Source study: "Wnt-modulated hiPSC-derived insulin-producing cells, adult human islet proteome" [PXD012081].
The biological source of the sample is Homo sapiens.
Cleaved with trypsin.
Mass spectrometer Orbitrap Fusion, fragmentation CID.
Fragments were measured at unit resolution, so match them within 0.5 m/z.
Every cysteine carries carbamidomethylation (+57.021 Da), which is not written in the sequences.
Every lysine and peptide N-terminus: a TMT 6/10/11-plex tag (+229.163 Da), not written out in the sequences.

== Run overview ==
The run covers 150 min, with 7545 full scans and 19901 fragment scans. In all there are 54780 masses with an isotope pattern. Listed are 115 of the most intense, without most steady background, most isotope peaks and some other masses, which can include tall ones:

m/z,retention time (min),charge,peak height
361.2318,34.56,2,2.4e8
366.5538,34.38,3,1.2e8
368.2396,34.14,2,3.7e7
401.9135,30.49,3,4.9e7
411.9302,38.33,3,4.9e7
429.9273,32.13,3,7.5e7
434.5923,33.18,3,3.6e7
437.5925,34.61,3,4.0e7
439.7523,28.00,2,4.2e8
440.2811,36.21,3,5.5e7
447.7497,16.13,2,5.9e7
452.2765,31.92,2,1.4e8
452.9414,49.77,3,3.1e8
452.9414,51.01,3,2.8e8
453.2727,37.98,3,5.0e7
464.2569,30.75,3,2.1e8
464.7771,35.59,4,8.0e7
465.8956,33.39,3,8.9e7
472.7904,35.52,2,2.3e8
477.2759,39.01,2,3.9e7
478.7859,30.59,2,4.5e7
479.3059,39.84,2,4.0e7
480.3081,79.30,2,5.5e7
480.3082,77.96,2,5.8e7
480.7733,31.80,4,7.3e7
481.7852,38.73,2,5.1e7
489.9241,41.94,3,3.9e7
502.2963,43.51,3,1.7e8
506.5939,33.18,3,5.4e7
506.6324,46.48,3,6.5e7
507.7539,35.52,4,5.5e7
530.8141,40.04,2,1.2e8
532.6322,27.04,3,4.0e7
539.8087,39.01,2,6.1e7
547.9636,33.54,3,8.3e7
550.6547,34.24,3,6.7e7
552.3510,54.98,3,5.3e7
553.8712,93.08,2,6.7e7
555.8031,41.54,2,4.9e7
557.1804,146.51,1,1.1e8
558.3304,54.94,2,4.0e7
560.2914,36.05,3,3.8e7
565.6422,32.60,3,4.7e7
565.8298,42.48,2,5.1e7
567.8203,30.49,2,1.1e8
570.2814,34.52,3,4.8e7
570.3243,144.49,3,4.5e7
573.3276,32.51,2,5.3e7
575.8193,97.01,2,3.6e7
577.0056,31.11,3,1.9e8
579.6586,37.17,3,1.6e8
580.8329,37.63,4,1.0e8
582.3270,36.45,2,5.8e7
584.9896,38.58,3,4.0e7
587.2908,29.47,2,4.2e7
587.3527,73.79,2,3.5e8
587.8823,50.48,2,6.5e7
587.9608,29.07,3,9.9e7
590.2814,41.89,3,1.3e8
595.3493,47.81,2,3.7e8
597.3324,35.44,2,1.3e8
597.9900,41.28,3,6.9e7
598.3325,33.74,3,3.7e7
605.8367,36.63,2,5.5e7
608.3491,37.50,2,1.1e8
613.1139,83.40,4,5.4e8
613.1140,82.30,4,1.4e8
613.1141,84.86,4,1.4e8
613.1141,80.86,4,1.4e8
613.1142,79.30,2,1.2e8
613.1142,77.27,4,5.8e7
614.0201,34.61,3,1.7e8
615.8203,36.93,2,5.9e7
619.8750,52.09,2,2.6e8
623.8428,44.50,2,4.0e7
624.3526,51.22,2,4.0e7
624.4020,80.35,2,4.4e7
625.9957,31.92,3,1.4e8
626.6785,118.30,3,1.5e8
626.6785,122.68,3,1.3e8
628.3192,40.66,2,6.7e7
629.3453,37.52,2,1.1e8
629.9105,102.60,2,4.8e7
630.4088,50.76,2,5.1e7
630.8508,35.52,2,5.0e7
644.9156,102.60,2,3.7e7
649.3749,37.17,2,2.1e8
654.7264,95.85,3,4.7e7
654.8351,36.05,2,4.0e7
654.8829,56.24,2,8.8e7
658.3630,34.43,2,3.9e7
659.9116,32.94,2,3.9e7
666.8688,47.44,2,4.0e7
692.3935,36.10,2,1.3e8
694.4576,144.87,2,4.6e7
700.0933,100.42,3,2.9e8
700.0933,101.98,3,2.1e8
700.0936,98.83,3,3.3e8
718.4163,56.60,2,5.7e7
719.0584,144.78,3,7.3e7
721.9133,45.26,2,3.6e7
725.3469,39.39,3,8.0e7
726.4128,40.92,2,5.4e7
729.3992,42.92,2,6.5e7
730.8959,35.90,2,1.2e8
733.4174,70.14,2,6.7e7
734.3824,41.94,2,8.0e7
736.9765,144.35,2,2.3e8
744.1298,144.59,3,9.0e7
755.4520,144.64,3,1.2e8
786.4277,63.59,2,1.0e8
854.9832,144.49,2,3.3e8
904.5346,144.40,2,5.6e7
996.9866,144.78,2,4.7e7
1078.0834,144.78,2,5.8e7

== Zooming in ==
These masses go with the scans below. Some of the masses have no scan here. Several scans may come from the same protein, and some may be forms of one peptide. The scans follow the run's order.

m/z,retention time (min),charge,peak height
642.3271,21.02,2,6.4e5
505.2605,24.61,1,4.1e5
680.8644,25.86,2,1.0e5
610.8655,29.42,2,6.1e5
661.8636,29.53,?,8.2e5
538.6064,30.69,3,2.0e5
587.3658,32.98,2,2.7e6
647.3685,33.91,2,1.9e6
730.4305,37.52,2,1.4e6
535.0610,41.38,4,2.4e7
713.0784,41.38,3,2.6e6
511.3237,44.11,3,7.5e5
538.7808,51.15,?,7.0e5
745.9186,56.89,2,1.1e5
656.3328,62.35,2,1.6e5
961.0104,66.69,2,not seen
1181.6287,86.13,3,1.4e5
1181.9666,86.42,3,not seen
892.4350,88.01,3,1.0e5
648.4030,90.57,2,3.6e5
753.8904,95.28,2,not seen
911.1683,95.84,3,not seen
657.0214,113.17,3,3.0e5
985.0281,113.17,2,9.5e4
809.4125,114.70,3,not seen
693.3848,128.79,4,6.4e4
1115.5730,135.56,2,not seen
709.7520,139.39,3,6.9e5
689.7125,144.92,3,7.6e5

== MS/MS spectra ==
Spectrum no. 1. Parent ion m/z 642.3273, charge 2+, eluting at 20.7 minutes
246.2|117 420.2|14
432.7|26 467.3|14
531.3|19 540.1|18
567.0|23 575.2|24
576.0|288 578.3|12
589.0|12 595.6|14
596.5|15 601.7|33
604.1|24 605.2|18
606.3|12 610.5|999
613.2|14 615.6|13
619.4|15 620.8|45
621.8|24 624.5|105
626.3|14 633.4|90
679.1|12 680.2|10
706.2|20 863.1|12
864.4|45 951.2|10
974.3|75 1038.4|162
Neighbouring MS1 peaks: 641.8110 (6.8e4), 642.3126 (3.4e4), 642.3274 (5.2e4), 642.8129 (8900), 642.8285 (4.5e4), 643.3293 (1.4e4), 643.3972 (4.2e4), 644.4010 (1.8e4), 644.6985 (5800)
Possible peptides:
1. SM(ox)TASLSDAR	weak
Labelled peaks: 246.2 y2, 1038.4 b8, 633.4 p-H2O²⁺

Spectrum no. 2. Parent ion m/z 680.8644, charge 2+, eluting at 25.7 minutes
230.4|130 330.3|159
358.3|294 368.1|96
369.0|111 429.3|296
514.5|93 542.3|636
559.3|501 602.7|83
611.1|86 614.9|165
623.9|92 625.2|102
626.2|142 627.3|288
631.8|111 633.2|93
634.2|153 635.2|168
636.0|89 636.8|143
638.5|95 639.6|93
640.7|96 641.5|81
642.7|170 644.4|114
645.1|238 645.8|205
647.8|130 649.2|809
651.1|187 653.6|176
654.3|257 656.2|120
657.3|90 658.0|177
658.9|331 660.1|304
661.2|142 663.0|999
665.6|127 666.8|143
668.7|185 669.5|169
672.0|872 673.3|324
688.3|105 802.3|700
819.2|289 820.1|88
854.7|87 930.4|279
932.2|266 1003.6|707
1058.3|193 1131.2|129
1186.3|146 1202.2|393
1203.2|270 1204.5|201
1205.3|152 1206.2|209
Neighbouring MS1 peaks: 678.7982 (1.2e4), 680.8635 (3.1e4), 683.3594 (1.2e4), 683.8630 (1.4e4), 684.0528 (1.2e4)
Possible peptides:
1. QALMEQQQR	very strong
Labelled peaks: 559.3 y4, 688.3 y5, 819.2 y6, 932.2 y7, 1003.6 y8, 358.3 b1, 429.3 b2, 542.3 b3, 673.3 b4, 802.3 b5, 930.4 b6, 1058.3 b7, 656.2 b4-NH3, 330.3 a1, 514.5 a3, 672.0 p-H2O²⁺, 820.1 y6 iso1

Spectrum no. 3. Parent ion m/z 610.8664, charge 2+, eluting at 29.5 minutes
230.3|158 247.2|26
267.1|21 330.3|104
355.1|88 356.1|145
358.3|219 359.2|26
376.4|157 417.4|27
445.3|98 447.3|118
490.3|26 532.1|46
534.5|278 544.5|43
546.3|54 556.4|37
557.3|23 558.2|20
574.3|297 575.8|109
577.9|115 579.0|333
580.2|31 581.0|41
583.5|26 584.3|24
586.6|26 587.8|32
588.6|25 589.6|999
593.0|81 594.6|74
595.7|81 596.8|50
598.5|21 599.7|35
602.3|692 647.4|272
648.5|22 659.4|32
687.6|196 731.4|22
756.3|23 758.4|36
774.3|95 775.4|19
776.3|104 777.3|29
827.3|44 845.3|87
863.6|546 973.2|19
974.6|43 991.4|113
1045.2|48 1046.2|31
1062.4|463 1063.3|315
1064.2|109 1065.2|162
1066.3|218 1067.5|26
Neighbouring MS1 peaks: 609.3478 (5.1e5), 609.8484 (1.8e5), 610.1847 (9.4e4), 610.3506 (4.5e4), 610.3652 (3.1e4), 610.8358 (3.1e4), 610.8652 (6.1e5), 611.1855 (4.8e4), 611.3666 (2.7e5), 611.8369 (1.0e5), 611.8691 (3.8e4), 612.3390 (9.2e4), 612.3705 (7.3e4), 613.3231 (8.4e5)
Possible peptides:
1. QSELSAK	very strong
Labelled peaks: 376.4 y1, 447.3 y2, 534.5 y3, 647.4 y4, 776.3 y5, 863.6 y6, 358.3 b1, 445.3 b2, 574.3 b3, 687.6 b4, 774.3 b5, 556.4 b3-H2O, 756.3 b5-H2O, 330.3 a1, 417.4 a2, 546.3 a3, 659.4 a4, 602.3 p-H2O²⁺, 648.5 y4 iso1, 775.4 b5 iso1, 777.3 y5 iso1

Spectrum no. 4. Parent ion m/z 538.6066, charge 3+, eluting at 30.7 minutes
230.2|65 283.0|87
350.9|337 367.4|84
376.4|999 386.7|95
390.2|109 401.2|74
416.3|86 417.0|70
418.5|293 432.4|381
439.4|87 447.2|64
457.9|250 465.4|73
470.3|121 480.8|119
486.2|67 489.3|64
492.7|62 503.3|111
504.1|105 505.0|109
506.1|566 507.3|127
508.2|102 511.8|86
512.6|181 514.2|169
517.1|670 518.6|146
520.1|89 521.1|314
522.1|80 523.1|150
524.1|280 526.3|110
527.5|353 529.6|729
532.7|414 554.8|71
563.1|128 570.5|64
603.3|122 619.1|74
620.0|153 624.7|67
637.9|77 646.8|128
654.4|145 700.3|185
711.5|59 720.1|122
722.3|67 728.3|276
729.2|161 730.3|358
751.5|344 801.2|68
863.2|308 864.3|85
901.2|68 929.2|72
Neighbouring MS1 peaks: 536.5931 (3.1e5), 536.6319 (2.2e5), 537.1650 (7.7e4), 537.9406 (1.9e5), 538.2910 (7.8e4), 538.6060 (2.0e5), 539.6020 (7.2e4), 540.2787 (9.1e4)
Possible peptides:
1. HM(ox)ADYPDYK	very strong
Labelled peaks: 654.4 y3, 751.5 y4, 457.9 y5²⁺, 514.2 b2, 700.3 b4, 350.9 b4²⁺, 863.2 b5, 432.4 b5²⁺, 480.8 b6²⁺, 620.0 b8²⁺, 486.2 a2, 367.4 b1 or y4-H2O²⁺, 376.4 y1 or y4²⁺, 532.7 p-H2O³⁺, 864.3 b5 iso1

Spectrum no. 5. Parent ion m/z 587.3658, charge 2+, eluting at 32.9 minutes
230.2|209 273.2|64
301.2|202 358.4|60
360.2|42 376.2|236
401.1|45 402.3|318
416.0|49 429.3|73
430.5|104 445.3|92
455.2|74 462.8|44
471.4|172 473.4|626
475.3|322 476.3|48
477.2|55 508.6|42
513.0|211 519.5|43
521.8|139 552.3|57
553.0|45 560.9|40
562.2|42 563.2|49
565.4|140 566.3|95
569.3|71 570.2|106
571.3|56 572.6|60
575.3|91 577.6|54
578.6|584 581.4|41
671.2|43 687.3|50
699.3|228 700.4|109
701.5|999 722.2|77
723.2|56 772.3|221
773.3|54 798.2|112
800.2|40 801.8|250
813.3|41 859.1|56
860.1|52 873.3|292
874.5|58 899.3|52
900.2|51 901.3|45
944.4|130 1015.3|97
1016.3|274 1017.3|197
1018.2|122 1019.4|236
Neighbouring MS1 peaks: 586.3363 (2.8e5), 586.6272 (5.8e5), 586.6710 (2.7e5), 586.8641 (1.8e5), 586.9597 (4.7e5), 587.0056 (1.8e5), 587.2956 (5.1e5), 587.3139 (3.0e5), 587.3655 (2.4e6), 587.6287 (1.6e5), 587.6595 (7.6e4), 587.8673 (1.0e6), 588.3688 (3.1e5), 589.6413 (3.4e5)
Possible peptides:
1. ATAPEVK	very strong
Labelled peaks: 376.2 y1, 475.3 y2, 701.5 y4, 772.3 y5, 873.3 y6, 301.2 b1, 402.3 b2, 473.4 b3, 570.2 b4, 699.3 b5, 798.2 b6, 455.2 b3-H2O, 552.3 b4-H2O, 273.2 a1, 445.3 a3, 578.6 p-H2O²⁺, 476.3 y2 iso1, 700.4 b5 iso1, 773.3 y5 iso1, 874.5 y6 iso1

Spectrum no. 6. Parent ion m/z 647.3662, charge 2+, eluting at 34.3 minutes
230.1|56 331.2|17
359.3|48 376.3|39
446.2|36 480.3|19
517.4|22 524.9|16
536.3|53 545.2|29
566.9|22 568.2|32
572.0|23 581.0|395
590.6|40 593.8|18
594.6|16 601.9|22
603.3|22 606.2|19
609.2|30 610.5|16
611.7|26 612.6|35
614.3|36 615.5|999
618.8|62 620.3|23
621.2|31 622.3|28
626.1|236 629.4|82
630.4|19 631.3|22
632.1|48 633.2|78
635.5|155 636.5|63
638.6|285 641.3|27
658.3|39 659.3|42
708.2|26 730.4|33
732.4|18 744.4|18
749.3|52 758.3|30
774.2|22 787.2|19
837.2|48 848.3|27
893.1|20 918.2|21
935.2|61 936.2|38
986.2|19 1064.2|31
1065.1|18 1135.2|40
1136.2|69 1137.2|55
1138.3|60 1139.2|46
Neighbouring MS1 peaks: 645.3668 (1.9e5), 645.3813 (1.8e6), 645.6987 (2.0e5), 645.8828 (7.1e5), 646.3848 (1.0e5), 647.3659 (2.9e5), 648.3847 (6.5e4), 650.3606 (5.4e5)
Possible peptides:
1. ESVNVCK	very strong
Labelled peaks: 376.3 y1, 536.3 y2, 635.5 y3, 749.3 y4, 446.2 b2, 545.2 b3, 659.3 b4, 758.3 b5, 641.3 b4-H2O, 517.4 a3, 730.4 a5, 638.6 p-H2O²⁺, 636.5 y3 iso1

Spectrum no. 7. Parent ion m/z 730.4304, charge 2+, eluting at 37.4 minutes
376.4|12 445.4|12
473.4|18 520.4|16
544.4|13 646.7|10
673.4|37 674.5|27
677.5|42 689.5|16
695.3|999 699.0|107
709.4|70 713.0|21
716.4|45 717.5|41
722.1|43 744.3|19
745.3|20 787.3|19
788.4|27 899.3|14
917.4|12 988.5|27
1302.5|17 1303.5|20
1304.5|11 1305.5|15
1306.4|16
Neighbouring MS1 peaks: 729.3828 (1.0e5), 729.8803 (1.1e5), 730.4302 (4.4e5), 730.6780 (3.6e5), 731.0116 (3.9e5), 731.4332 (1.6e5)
Possible peptides:
1. SGVAEAPVGSK	very strong
Labelled peaks: 376.4 y1, 520.4 y3, 673.4 b5

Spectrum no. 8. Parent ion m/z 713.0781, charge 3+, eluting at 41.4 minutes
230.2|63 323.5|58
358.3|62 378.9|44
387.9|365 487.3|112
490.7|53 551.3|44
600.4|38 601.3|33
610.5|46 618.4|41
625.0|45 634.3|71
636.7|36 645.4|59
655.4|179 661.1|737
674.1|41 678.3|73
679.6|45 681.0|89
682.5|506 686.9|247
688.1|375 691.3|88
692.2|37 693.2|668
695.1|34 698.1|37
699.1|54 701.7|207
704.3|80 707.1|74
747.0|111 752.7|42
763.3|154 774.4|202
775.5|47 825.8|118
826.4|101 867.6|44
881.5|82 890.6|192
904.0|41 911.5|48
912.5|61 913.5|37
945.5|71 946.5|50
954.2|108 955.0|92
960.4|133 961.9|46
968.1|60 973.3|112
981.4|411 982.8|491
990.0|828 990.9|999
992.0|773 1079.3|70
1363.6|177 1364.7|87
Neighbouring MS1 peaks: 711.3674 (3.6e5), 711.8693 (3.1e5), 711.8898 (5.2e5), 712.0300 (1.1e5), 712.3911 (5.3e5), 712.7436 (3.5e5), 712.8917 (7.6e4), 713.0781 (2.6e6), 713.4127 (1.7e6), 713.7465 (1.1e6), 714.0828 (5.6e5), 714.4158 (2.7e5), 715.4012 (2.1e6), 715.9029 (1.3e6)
Possible peptides:
1. QEFEKQDELKR	very strong
Labelled peaks: 645.4 y3, 774.4 y4, 387.9 y4²⁺, 688.1 y7²⁺, 825.8 y9²⁺, 890.6 y10²⁺, 358.3 b1, 487.3 b2, 634.3 b3, 763.3 b4, 625.0 b6²⁺, 1363.6 b7, 682.5 b7²⁺, 747.0 b8²⁺, 655.4 b10³⁺, 881.5 y10-H2O²⁺, 973.3 b10-H2O²⁺, 707.1 p-H2O³⁺, 775.5 y4 iso1, 1364.7 b7 iso1

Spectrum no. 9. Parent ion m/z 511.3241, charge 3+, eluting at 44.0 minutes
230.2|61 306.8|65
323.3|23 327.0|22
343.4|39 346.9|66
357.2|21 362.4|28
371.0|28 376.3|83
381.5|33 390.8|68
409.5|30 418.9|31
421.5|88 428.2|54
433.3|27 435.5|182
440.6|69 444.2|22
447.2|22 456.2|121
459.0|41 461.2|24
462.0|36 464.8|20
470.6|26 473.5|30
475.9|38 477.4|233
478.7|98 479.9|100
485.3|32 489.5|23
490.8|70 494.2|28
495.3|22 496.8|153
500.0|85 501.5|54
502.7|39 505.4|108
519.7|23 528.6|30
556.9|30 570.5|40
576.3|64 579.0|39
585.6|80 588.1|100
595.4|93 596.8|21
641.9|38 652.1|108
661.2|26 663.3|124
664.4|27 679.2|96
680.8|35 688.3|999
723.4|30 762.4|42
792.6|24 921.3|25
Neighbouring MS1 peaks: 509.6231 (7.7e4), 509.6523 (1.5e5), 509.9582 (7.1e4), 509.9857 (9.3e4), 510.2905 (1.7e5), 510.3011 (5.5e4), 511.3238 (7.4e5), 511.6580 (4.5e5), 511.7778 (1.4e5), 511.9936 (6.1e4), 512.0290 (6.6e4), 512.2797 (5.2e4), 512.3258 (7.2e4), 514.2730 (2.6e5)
Possible peptides:
1. LLRQESVTK	very strong
Labelled peaks: 376.3 y1, 477.4 y2, 576.3 y3, 663.3 y4, 343.4 b1, 456.2 b2, 435.5 b5²⁺, 478.7 b6²⁺, 595.4 y8²⁺ or b3-NH3, 505.4 p-H2O³⁺, 664.4 y4 iso1

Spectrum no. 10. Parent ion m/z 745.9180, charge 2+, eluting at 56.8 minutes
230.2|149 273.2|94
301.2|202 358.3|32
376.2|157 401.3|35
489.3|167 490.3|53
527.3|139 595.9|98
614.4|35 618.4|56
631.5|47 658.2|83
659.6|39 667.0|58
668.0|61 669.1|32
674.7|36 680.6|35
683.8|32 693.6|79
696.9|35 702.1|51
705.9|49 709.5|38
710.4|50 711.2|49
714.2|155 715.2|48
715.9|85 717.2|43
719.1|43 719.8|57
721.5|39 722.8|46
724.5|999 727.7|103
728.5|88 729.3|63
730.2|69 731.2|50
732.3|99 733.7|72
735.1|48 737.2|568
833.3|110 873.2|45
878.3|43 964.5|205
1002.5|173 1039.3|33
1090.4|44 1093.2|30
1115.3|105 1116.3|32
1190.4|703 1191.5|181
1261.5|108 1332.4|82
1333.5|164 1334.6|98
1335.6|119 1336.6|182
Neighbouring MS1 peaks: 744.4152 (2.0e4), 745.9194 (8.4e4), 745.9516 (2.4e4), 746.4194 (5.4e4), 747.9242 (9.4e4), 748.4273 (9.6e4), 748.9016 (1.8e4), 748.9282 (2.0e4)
Possible peptides:
1. APEMTNELK	very strong
Labelled peaks: 376.2 y1, 489.3 y2, 618.4 y3, 732.3 y4, 964.5 y6, 1190.4 y8, 595.9 y8²⁺, 301.2 b1, 527.3 b3, 658.2 b4, 1002.5 b7, 273.2 a1, 737.2 p-H2O²⁺, 490.3 y2 iso1, 1191.5 y8 iso1

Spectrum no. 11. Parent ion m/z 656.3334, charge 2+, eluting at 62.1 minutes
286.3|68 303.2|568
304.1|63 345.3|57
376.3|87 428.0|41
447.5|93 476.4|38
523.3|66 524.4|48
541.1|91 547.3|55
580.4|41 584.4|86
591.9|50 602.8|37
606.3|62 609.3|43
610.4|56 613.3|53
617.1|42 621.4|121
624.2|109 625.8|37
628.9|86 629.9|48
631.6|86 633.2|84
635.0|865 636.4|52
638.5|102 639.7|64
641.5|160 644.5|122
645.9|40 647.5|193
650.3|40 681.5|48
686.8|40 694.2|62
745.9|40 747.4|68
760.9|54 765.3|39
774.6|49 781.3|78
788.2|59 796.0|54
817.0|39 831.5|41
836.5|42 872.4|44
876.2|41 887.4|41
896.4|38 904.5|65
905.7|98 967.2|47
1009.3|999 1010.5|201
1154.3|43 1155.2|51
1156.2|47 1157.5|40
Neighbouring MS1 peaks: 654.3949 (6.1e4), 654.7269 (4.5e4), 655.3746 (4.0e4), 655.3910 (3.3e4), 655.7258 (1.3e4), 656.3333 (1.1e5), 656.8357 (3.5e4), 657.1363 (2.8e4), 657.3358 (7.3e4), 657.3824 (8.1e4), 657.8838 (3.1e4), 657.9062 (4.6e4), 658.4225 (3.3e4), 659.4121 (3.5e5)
Possible peptides:
1. DMAFSIDQR	strong
Labelled peaks: 303.2 y2, 765.3 y6, 836.5 y7, 345.3 b1, 547.3 b3, 694.2 b4, 781.3 b5, 1009.3 b7, 747.4 y6-H2O, 647.5 p-H2O²⁺

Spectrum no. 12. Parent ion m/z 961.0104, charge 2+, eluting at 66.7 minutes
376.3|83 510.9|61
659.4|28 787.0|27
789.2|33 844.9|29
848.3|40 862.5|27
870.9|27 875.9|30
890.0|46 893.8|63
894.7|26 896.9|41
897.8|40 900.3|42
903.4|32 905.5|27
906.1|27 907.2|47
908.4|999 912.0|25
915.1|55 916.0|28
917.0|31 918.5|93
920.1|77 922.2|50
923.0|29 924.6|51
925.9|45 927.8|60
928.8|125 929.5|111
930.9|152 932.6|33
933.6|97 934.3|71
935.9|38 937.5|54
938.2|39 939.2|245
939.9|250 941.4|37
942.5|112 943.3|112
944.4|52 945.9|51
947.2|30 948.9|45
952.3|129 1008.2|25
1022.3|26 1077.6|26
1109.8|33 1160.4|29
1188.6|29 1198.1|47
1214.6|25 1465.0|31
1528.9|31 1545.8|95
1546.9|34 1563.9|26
Possible peptides:
1. QVCSGEQLAN(deam)LDK	very weak
2. QVCSGEQ(deam)LANLDK	very weak
The peaks do not settle the modification site.
Labelled peaks (best match): 376.3 y1, 1563.9 y12, 1545.8 b12, 952.3 p-H2O²⁺

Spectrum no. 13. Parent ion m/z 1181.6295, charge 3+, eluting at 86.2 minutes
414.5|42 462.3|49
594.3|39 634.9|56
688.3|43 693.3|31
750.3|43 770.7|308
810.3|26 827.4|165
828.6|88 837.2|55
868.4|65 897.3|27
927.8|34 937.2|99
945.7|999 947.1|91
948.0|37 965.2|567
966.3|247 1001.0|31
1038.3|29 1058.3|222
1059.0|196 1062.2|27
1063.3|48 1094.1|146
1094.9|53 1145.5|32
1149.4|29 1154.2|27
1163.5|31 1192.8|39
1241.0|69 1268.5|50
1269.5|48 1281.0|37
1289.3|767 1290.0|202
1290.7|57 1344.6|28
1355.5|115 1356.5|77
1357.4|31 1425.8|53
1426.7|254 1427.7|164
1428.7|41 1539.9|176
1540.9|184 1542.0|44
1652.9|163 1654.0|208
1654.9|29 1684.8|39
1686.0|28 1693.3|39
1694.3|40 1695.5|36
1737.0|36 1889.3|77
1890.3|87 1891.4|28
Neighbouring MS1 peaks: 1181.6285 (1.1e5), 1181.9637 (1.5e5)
Possible peptides:
1. YGGSVGSQPPPVAPEPGPVPSSPSQEPPTKR at M+1	strong
2. YGGSVGSQ(deam)PPPVAPEPGPVPSSPSQEPPTKR	very weak
The 1 Da shift has two readings: isotope or deamidation.
Labelled peaks (best match): 827.4 y5, 1268.5 y9, 634.9 y9²⁺, 1539.9 y12, 770.7 y12²⁺, 868.4 y14²⁺, 945.7 y16²⁺, 1058.3 y18²⁺, 1289.3 y23²⁺, 594.3 b4, 693.3 b5, 750.3 b6, 837.2 b7, 965.2 b8, 1426.7 b13, 1652.9 b15, 1001.0 y17-H2O²⁺, 1094.1 y19²⁺ or b21²⁺, 1355.5 b12 or y10, 966.3 b8 iso1, 1269.5 y9 iso1, 1427.7 b13 iso1, 1540.9 y12 iso1, 1654.0 b15 iso1

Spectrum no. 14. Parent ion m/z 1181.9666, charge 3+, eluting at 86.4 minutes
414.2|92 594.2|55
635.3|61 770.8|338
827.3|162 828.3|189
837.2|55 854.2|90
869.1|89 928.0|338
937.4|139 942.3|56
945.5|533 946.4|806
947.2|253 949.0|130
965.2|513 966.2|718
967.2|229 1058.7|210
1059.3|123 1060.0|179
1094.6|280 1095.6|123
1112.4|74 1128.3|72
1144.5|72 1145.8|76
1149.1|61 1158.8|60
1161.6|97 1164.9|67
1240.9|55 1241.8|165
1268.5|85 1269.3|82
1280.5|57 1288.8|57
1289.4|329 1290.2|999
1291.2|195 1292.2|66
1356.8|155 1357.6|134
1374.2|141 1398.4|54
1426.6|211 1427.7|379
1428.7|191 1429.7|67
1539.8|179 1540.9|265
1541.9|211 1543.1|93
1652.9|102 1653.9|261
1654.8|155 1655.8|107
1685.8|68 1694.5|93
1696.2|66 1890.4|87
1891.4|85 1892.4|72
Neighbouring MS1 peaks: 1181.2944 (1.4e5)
Possible peptides:
1. YGGSVGSQPPPVAPEPGPVPSSPSQEPPTKR at M+2	moderate
2. YGGSVGSQPPPVAPEPGPVPSSPSQ(deam)EPPTKR at M+1	very weak
The 1 Da shift has two readings: isotope or deamidation.
Labelled peaks (best match): 827.3 y5, 414.2 y5²⁺, 1268.5 y9, 1539.8 y12, 770.8 y12²⁺, 945.5 y16²⁺, 1058.7 y18²⁺, 1240.9 y22²⁺, 1289.4 y23²⁺, 594.2 b4, 837.2 b7, 965.2 b8, 1426.6 b13, 1652.9 b15, 1128.3 b22-H2O²⁺, 937.4 a8 or y16-NH3²⁺, 1094.6 y19²⁺ or b21²⁺, 1269.3 y9 iso1

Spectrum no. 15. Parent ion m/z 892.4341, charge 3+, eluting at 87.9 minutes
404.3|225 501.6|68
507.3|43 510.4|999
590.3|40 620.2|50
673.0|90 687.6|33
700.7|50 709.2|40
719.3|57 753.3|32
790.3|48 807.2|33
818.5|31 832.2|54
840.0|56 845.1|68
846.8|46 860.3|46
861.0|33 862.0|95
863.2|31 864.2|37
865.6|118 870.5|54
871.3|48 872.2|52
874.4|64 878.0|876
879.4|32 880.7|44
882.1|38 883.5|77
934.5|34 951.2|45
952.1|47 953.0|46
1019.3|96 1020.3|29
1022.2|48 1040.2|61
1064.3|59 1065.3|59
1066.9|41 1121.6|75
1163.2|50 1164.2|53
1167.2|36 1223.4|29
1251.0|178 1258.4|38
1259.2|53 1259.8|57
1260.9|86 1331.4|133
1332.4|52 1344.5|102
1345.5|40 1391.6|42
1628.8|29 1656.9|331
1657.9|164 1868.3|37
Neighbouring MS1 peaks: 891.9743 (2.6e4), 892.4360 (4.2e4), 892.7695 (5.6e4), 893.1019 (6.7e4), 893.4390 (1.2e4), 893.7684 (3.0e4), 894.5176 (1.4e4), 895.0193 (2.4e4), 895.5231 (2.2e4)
Possible peptides:
1. ISCYEASYQPLDPDKCDR	very strong
Labelled peaks: 807.2 y4, 404.3 y4²⁺, 1019.3 y6, 510.4 y6²⁺, 1344.5 y9, 673.0 y9²⁺, 818.5 y11²⁺, 862.0 y12²⁺, 753.3 b4, 1040.2 b7, 1331.4 b9, 1656.9 b12, 1251.0 b17²⁺, 790.3 y4-NH3, 864.2 b5-H2O, 1020.3 y6 iso1, 1332.4 b9 iso1, 1345.5 y9 iso1, 1657.9 b12 iso1

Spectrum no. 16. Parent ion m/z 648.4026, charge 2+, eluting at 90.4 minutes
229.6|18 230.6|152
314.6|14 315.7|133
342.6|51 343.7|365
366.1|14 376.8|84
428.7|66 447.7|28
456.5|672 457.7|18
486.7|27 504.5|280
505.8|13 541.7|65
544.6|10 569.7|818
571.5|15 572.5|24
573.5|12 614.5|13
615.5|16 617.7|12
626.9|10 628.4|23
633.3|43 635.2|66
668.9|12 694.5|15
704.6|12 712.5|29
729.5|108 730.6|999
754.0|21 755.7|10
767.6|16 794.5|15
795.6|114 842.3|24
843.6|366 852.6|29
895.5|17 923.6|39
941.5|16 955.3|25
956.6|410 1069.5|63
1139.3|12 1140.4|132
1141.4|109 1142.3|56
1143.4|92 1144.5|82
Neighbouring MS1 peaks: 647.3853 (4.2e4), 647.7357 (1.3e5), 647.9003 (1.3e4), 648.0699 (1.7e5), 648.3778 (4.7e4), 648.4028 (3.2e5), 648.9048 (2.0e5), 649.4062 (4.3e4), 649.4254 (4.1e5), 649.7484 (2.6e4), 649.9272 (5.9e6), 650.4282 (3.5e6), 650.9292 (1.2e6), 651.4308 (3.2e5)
Possible peptides: unassigned

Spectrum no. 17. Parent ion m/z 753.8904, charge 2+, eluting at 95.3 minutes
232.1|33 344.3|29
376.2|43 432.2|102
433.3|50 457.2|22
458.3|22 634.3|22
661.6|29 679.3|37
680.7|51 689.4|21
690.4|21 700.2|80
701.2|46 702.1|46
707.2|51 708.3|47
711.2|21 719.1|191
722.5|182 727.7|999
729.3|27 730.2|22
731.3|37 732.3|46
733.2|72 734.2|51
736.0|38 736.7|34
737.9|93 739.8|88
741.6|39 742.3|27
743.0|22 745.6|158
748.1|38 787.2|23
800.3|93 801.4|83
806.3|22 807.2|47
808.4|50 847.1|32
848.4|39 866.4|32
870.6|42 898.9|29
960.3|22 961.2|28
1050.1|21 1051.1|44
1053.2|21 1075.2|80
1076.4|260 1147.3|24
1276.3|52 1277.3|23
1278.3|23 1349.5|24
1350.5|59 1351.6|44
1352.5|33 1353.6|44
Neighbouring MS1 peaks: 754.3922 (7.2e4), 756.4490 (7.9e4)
Possible peptides:
1. NLNEFLDAEGR	strong
Labelled peaks: 232.1 y2, 432.2 y4, 807.2 y7, 457.2 b2, 700.2 b4, 960.3 b6, 1075.2 b7, 745.6 p-NH3²⁺, 701.2 b4 iso1

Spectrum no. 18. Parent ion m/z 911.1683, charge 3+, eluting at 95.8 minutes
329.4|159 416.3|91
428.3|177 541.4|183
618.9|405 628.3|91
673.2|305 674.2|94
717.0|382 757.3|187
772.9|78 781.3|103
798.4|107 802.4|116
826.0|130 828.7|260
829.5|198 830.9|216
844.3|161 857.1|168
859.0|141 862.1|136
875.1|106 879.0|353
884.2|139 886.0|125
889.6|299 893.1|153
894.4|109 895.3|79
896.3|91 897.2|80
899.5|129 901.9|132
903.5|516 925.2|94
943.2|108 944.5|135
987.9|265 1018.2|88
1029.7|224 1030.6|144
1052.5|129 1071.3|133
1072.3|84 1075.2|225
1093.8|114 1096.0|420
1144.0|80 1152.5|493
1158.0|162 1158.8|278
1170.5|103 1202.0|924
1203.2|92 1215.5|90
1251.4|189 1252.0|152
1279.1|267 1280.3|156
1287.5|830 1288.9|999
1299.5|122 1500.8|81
Possible peptides:
1. VVLSESVQVEKGDTEQEIQR	very strong
Labelled peaks: 416.3 y3, 673.2 y5, 802.4 y6, 903.5 y7, 1018.2 y8, 717.0 y10²⁺, 781.3 y11²⁺, 830.9 y12²⁺, 944.5 y14²⁺, 987.9 y15²⁺, 1052.5 y16²⁺, 1096.0 y17²⁺, 1152.5 y18²⁺, 1202.0 y19²⁺, 329.4 b1, 428.3 b2, 541.4 b3, 628.3 b4, 757.3 b5, 844.3 b6, 1170.5 b9, 1299.5 b10, 829.5 b11²⁺, 1158.8 b17²⁺, 1215.5 b18²⁺, 1279.1 b19²⁺, 674.2 y5 iso1

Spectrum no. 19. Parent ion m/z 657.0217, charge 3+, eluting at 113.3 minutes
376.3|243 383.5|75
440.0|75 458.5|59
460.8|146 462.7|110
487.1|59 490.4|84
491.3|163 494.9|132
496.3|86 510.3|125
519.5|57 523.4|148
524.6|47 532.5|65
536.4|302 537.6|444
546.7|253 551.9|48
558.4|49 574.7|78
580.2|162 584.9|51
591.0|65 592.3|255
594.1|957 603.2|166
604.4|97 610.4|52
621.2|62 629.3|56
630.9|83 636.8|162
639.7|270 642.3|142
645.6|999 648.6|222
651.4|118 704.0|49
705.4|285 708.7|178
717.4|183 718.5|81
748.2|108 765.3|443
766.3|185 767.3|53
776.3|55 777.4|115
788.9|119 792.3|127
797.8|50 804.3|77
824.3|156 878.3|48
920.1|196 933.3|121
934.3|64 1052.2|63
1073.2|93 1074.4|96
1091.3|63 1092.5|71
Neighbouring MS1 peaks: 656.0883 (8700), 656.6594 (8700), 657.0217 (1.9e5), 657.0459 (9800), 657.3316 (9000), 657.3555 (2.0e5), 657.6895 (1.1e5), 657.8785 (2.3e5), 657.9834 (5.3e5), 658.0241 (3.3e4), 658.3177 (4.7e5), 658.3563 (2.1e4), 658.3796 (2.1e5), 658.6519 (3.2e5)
Possible peptides:
1. IFLGGSEGTLNDCK	very strong
Labelled peaks: 376.3 y1, 536.4 y2, 651.4 y3, 765.3 y4, 878.3 y5, 440.0 y5²⁺, 804.3 b6, 933.3 b7, 496.3 b8²⁺, 546.7 b9²⁺, 537.6 b9-H2O²⁺, 594.1 b10-H2O²⁺, 490.4 b2 or y6²⁺, 603.2 b10²⁺ or b3, 717.4 b5 or b12²⁺, 766.3 y4 iso1, 934.3 b7 iso1

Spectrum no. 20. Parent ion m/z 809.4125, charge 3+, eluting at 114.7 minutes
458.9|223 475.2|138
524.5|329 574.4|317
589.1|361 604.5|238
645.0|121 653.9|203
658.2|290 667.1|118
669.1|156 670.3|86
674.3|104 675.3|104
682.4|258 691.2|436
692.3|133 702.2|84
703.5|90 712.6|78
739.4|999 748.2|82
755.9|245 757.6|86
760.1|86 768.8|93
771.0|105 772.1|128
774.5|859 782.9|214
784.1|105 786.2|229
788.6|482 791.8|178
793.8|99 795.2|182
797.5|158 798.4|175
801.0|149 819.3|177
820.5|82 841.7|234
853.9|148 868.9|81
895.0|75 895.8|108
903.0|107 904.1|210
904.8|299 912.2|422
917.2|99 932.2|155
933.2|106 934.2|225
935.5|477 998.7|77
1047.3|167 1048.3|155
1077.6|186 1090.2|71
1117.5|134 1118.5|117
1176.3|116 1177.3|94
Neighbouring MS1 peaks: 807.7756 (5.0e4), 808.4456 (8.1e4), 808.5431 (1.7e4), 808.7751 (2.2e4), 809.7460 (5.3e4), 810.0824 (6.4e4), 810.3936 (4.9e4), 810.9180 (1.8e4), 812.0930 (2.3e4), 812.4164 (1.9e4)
Possible peptides:
1. QIGAATYIECSALQSENSVR	strong
Labelled peaks: 475.2 y4, 691.2 y6, 819.3 y7, 1090.2 y10, 670.3 b5, 669.1 b10²⁺, 712.6 b11²⁺, 912.2 b15²⁺, 692.3 y6 iso1, 820.5 y7 iso1

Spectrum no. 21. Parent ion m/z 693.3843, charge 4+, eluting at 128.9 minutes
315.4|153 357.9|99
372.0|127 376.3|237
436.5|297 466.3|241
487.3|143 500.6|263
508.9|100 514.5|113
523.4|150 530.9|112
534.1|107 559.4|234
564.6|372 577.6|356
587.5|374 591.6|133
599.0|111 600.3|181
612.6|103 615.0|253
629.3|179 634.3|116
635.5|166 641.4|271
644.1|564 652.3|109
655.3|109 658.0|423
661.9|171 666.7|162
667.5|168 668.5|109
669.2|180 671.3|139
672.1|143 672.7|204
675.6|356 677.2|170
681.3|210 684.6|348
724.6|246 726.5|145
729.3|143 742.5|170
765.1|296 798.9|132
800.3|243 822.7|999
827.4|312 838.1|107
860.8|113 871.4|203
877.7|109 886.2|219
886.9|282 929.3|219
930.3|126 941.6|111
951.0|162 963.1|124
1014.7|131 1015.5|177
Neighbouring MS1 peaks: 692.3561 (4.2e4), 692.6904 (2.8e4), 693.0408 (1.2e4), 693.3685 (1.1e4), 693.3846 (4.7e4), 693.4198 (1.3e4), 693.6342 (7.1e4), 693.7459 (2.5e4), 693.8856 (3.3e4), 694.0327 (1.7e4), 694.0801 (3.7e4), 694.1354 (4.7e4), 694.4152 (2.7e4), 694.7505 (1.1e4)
Possible peptides:
1. VHYLEQQN(deam)KEIEAEIQALR	moderate
2. VHYLEQ(deam)QNKEIEAEIQALR	very weak
3. VHYLEQQ(deam)NKEIEAEIQALR	very weak
The peaks do not settle the modification site.
Labelled peaks (best match): 487.3 y4, 600.3 y5, 729.3 y6, 929.3 y8, 765.1 y11²⁺, 822.7 y12²⁺, 466.3 b2, 629.3 b3, 742.5 b4, 871.4 b5, 564.6 b7²⁺, 658.0 b12³⁺, 800.3 y7 or b9²⁺, 930.3 y8 iso1

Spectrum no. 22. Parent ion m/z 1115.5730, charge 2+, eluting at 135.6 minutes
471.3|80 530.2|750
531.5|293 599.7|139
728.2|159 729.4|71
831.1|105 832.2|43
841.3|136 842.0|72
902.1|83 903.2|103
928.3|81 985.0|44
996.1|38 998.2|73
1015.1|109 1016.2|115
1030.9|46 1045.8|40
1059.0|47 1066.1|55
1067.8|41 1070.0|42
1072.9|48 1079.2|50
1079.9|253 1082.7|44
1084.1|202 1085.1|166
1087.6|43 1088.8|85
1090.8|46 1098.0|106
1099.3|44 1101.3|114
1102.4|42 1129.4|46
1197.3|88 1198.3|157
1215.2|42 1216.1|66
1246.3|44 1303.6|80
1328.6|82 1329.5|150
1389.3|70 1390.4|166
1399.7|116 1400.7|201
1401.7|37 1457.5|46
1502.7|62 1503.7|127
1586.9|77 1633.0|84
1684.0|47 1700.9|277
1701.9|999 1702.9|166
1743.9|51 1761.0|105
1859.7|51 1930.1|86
Possible peptides:
1. AAVQELSSSILAGEDPEER	very strong
Labelled peaks: 530.2 y4, 831.1 y7, 902.1 y8, 1015.1 y9, 1389.3 y13, 1502.7 y14, 471.3 b3, 728.2 b5, 841.3 b6, 928.3 b7, 1328.6 b11, 1399.7 b12, 1700.9 b15, 1197.3 y11-H2O or b10-H2O, 1198.3 y11-NH3 or b10-NH3, 729.4 b5 iso1, 832.2 y7 iso1

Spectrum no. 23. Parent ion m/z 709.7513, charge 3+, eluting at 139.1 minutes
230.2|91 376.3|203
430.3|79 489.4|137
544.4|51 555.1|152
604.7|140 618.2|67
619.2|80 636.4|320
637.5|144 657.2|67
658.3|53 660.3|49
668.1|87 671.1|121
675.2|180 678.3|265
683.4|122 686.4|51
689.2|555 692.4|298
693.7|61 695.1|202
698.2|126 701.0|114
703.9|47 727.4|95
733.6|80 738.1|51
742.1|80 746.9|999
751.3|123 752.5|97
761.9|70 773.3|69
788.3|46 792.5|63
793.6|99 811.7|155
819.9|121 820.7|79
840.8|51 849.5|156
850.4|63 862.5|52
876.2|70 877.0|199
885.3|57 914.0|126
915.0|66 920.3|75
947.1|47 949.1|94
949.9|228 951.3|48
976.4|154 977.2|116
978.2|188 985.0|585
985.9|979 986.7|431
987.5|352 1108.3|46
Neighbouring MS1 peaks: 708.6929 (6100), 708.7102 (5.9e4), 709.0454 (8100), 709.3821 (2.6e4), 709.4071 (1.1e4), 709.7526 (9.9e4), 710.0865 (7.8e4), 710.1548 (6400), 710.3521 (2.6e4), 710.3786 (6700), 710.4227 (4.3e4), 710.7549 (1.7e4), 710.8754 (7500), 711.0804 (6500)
Possible peptides:
1. AENTQFVKDFLK	very strong
Labelled peaks: 376.3 y1, 489.4 y2, 636.4 y3, 751.3 y4, 555.1 y5²⁺, 604.7 y6²⁺, 678.3 y7²⁺, 742.1 y8²⁺, 792.5 y9²⁺, 849.5 y10²⁺, 914.0 y11²⁺, 430.3 b2, 544.4 b3, 773.3 b5, 920.3 b6, 689.2 b8²⁺, 746.9 b9²⁺, 819.9 b10²⁺, 703.9 p-H2O³⁺, 637.5 y3 iso1

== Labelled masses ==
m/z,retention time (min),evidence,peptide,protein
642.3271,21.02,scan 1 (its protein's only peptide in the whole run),SM(ox)TASLSDAR (uncertain),"SEC24A, if the peptide is right (rests on one peptide)"
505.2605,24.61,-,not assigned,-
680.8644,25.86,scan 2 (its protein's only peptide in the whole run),QALMEQQQR,ITSN2 (rests on one peptide)
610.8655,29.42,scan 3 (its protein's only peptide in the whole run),QSELSAK,APOC1 (rests on one peptide)
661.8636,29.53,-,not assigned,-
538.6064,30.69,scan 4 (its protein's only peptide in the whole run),HM(ox)ADYPDYK,SOX11 (or a close relative) (rests on one peptide)
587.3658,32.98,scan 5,ATAPEVK,NEFM
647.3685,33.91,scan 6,ESVNVCK,PLXNA2
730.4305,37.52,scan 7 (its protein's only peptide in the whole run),SGVAEAPVGSK,BRD8 (rests on one peptide)
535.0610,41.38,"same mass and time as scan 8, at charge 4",QEFEKQDELKR,CAND1 (or a close relative)
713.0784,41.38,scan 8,QEFEKQDELKR,CAND1 (or a close relative)
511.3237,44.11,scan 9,LLRQESVTK,CUL5
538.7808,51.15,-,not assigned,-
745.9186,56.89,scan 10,APEMTNELK,DNTTIP2
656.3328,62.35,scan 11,DMAFSIDQR,PLXNA2
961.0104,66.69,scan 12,QVCSGEQLAN(deam)LDK (only a guess),"EXOC5, if the peptide is right"
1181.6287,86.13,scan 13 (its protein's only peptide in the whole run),YGGSVGSQPPPVAPEPGPVPSSPSQEPPTKR at M+1,UBXN1 (rests on one peptide)
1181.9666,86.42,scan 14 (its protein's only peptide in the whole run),YGGSVGSQPPPVAPEPGPVPSSPSQEPPTKR at M+2 (uncertain),UBXN1 (rests on one peptide)
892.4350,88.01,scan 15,ISCYEASYQPLDPDKCDR,PFKFB3
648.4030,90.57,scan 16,not assigned,-
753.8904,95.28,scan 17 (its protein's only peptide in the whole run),NLNEFLDAEGR,PNMA8A (rests on one peptide)
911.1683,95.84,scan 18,VVLSESVQVEKGDTEQEIQR,PPL
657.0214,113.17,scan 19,IFLGGSEGTLNDCK,UHRF2
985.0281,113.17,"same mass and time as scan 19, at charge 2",IFLGGSEGTLNDCK,UHRF2
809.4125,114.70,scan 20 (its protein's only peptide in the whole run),QIGAATYIECSALQSENSVR,RND3 (rests on one peptide)
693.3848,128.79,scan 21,VHYLEQQN(deam)KEIEAEIQALR (site uncertain),NEFM
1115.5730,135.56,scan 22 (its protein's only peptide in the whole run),AAVQELSSSILAGEDPEER,PSEN1 (rests on one peptide)
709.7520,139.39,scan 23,AENTQFVKDFLK,HMOX2
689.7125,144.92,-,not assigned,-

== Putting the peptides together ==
- Scans 5 and 21: 2 peptides of Neurofilament medium polypeptide (NEFM, P07197). These scans cover residues 119-137 and 515-521 of its 916 residues.
- Scans 6 and 11: 2 peptides of Plexin-A2 (PLXNA2, O75051). These scans cover residues 485-493 and 1082-1088 of its 1894 residues.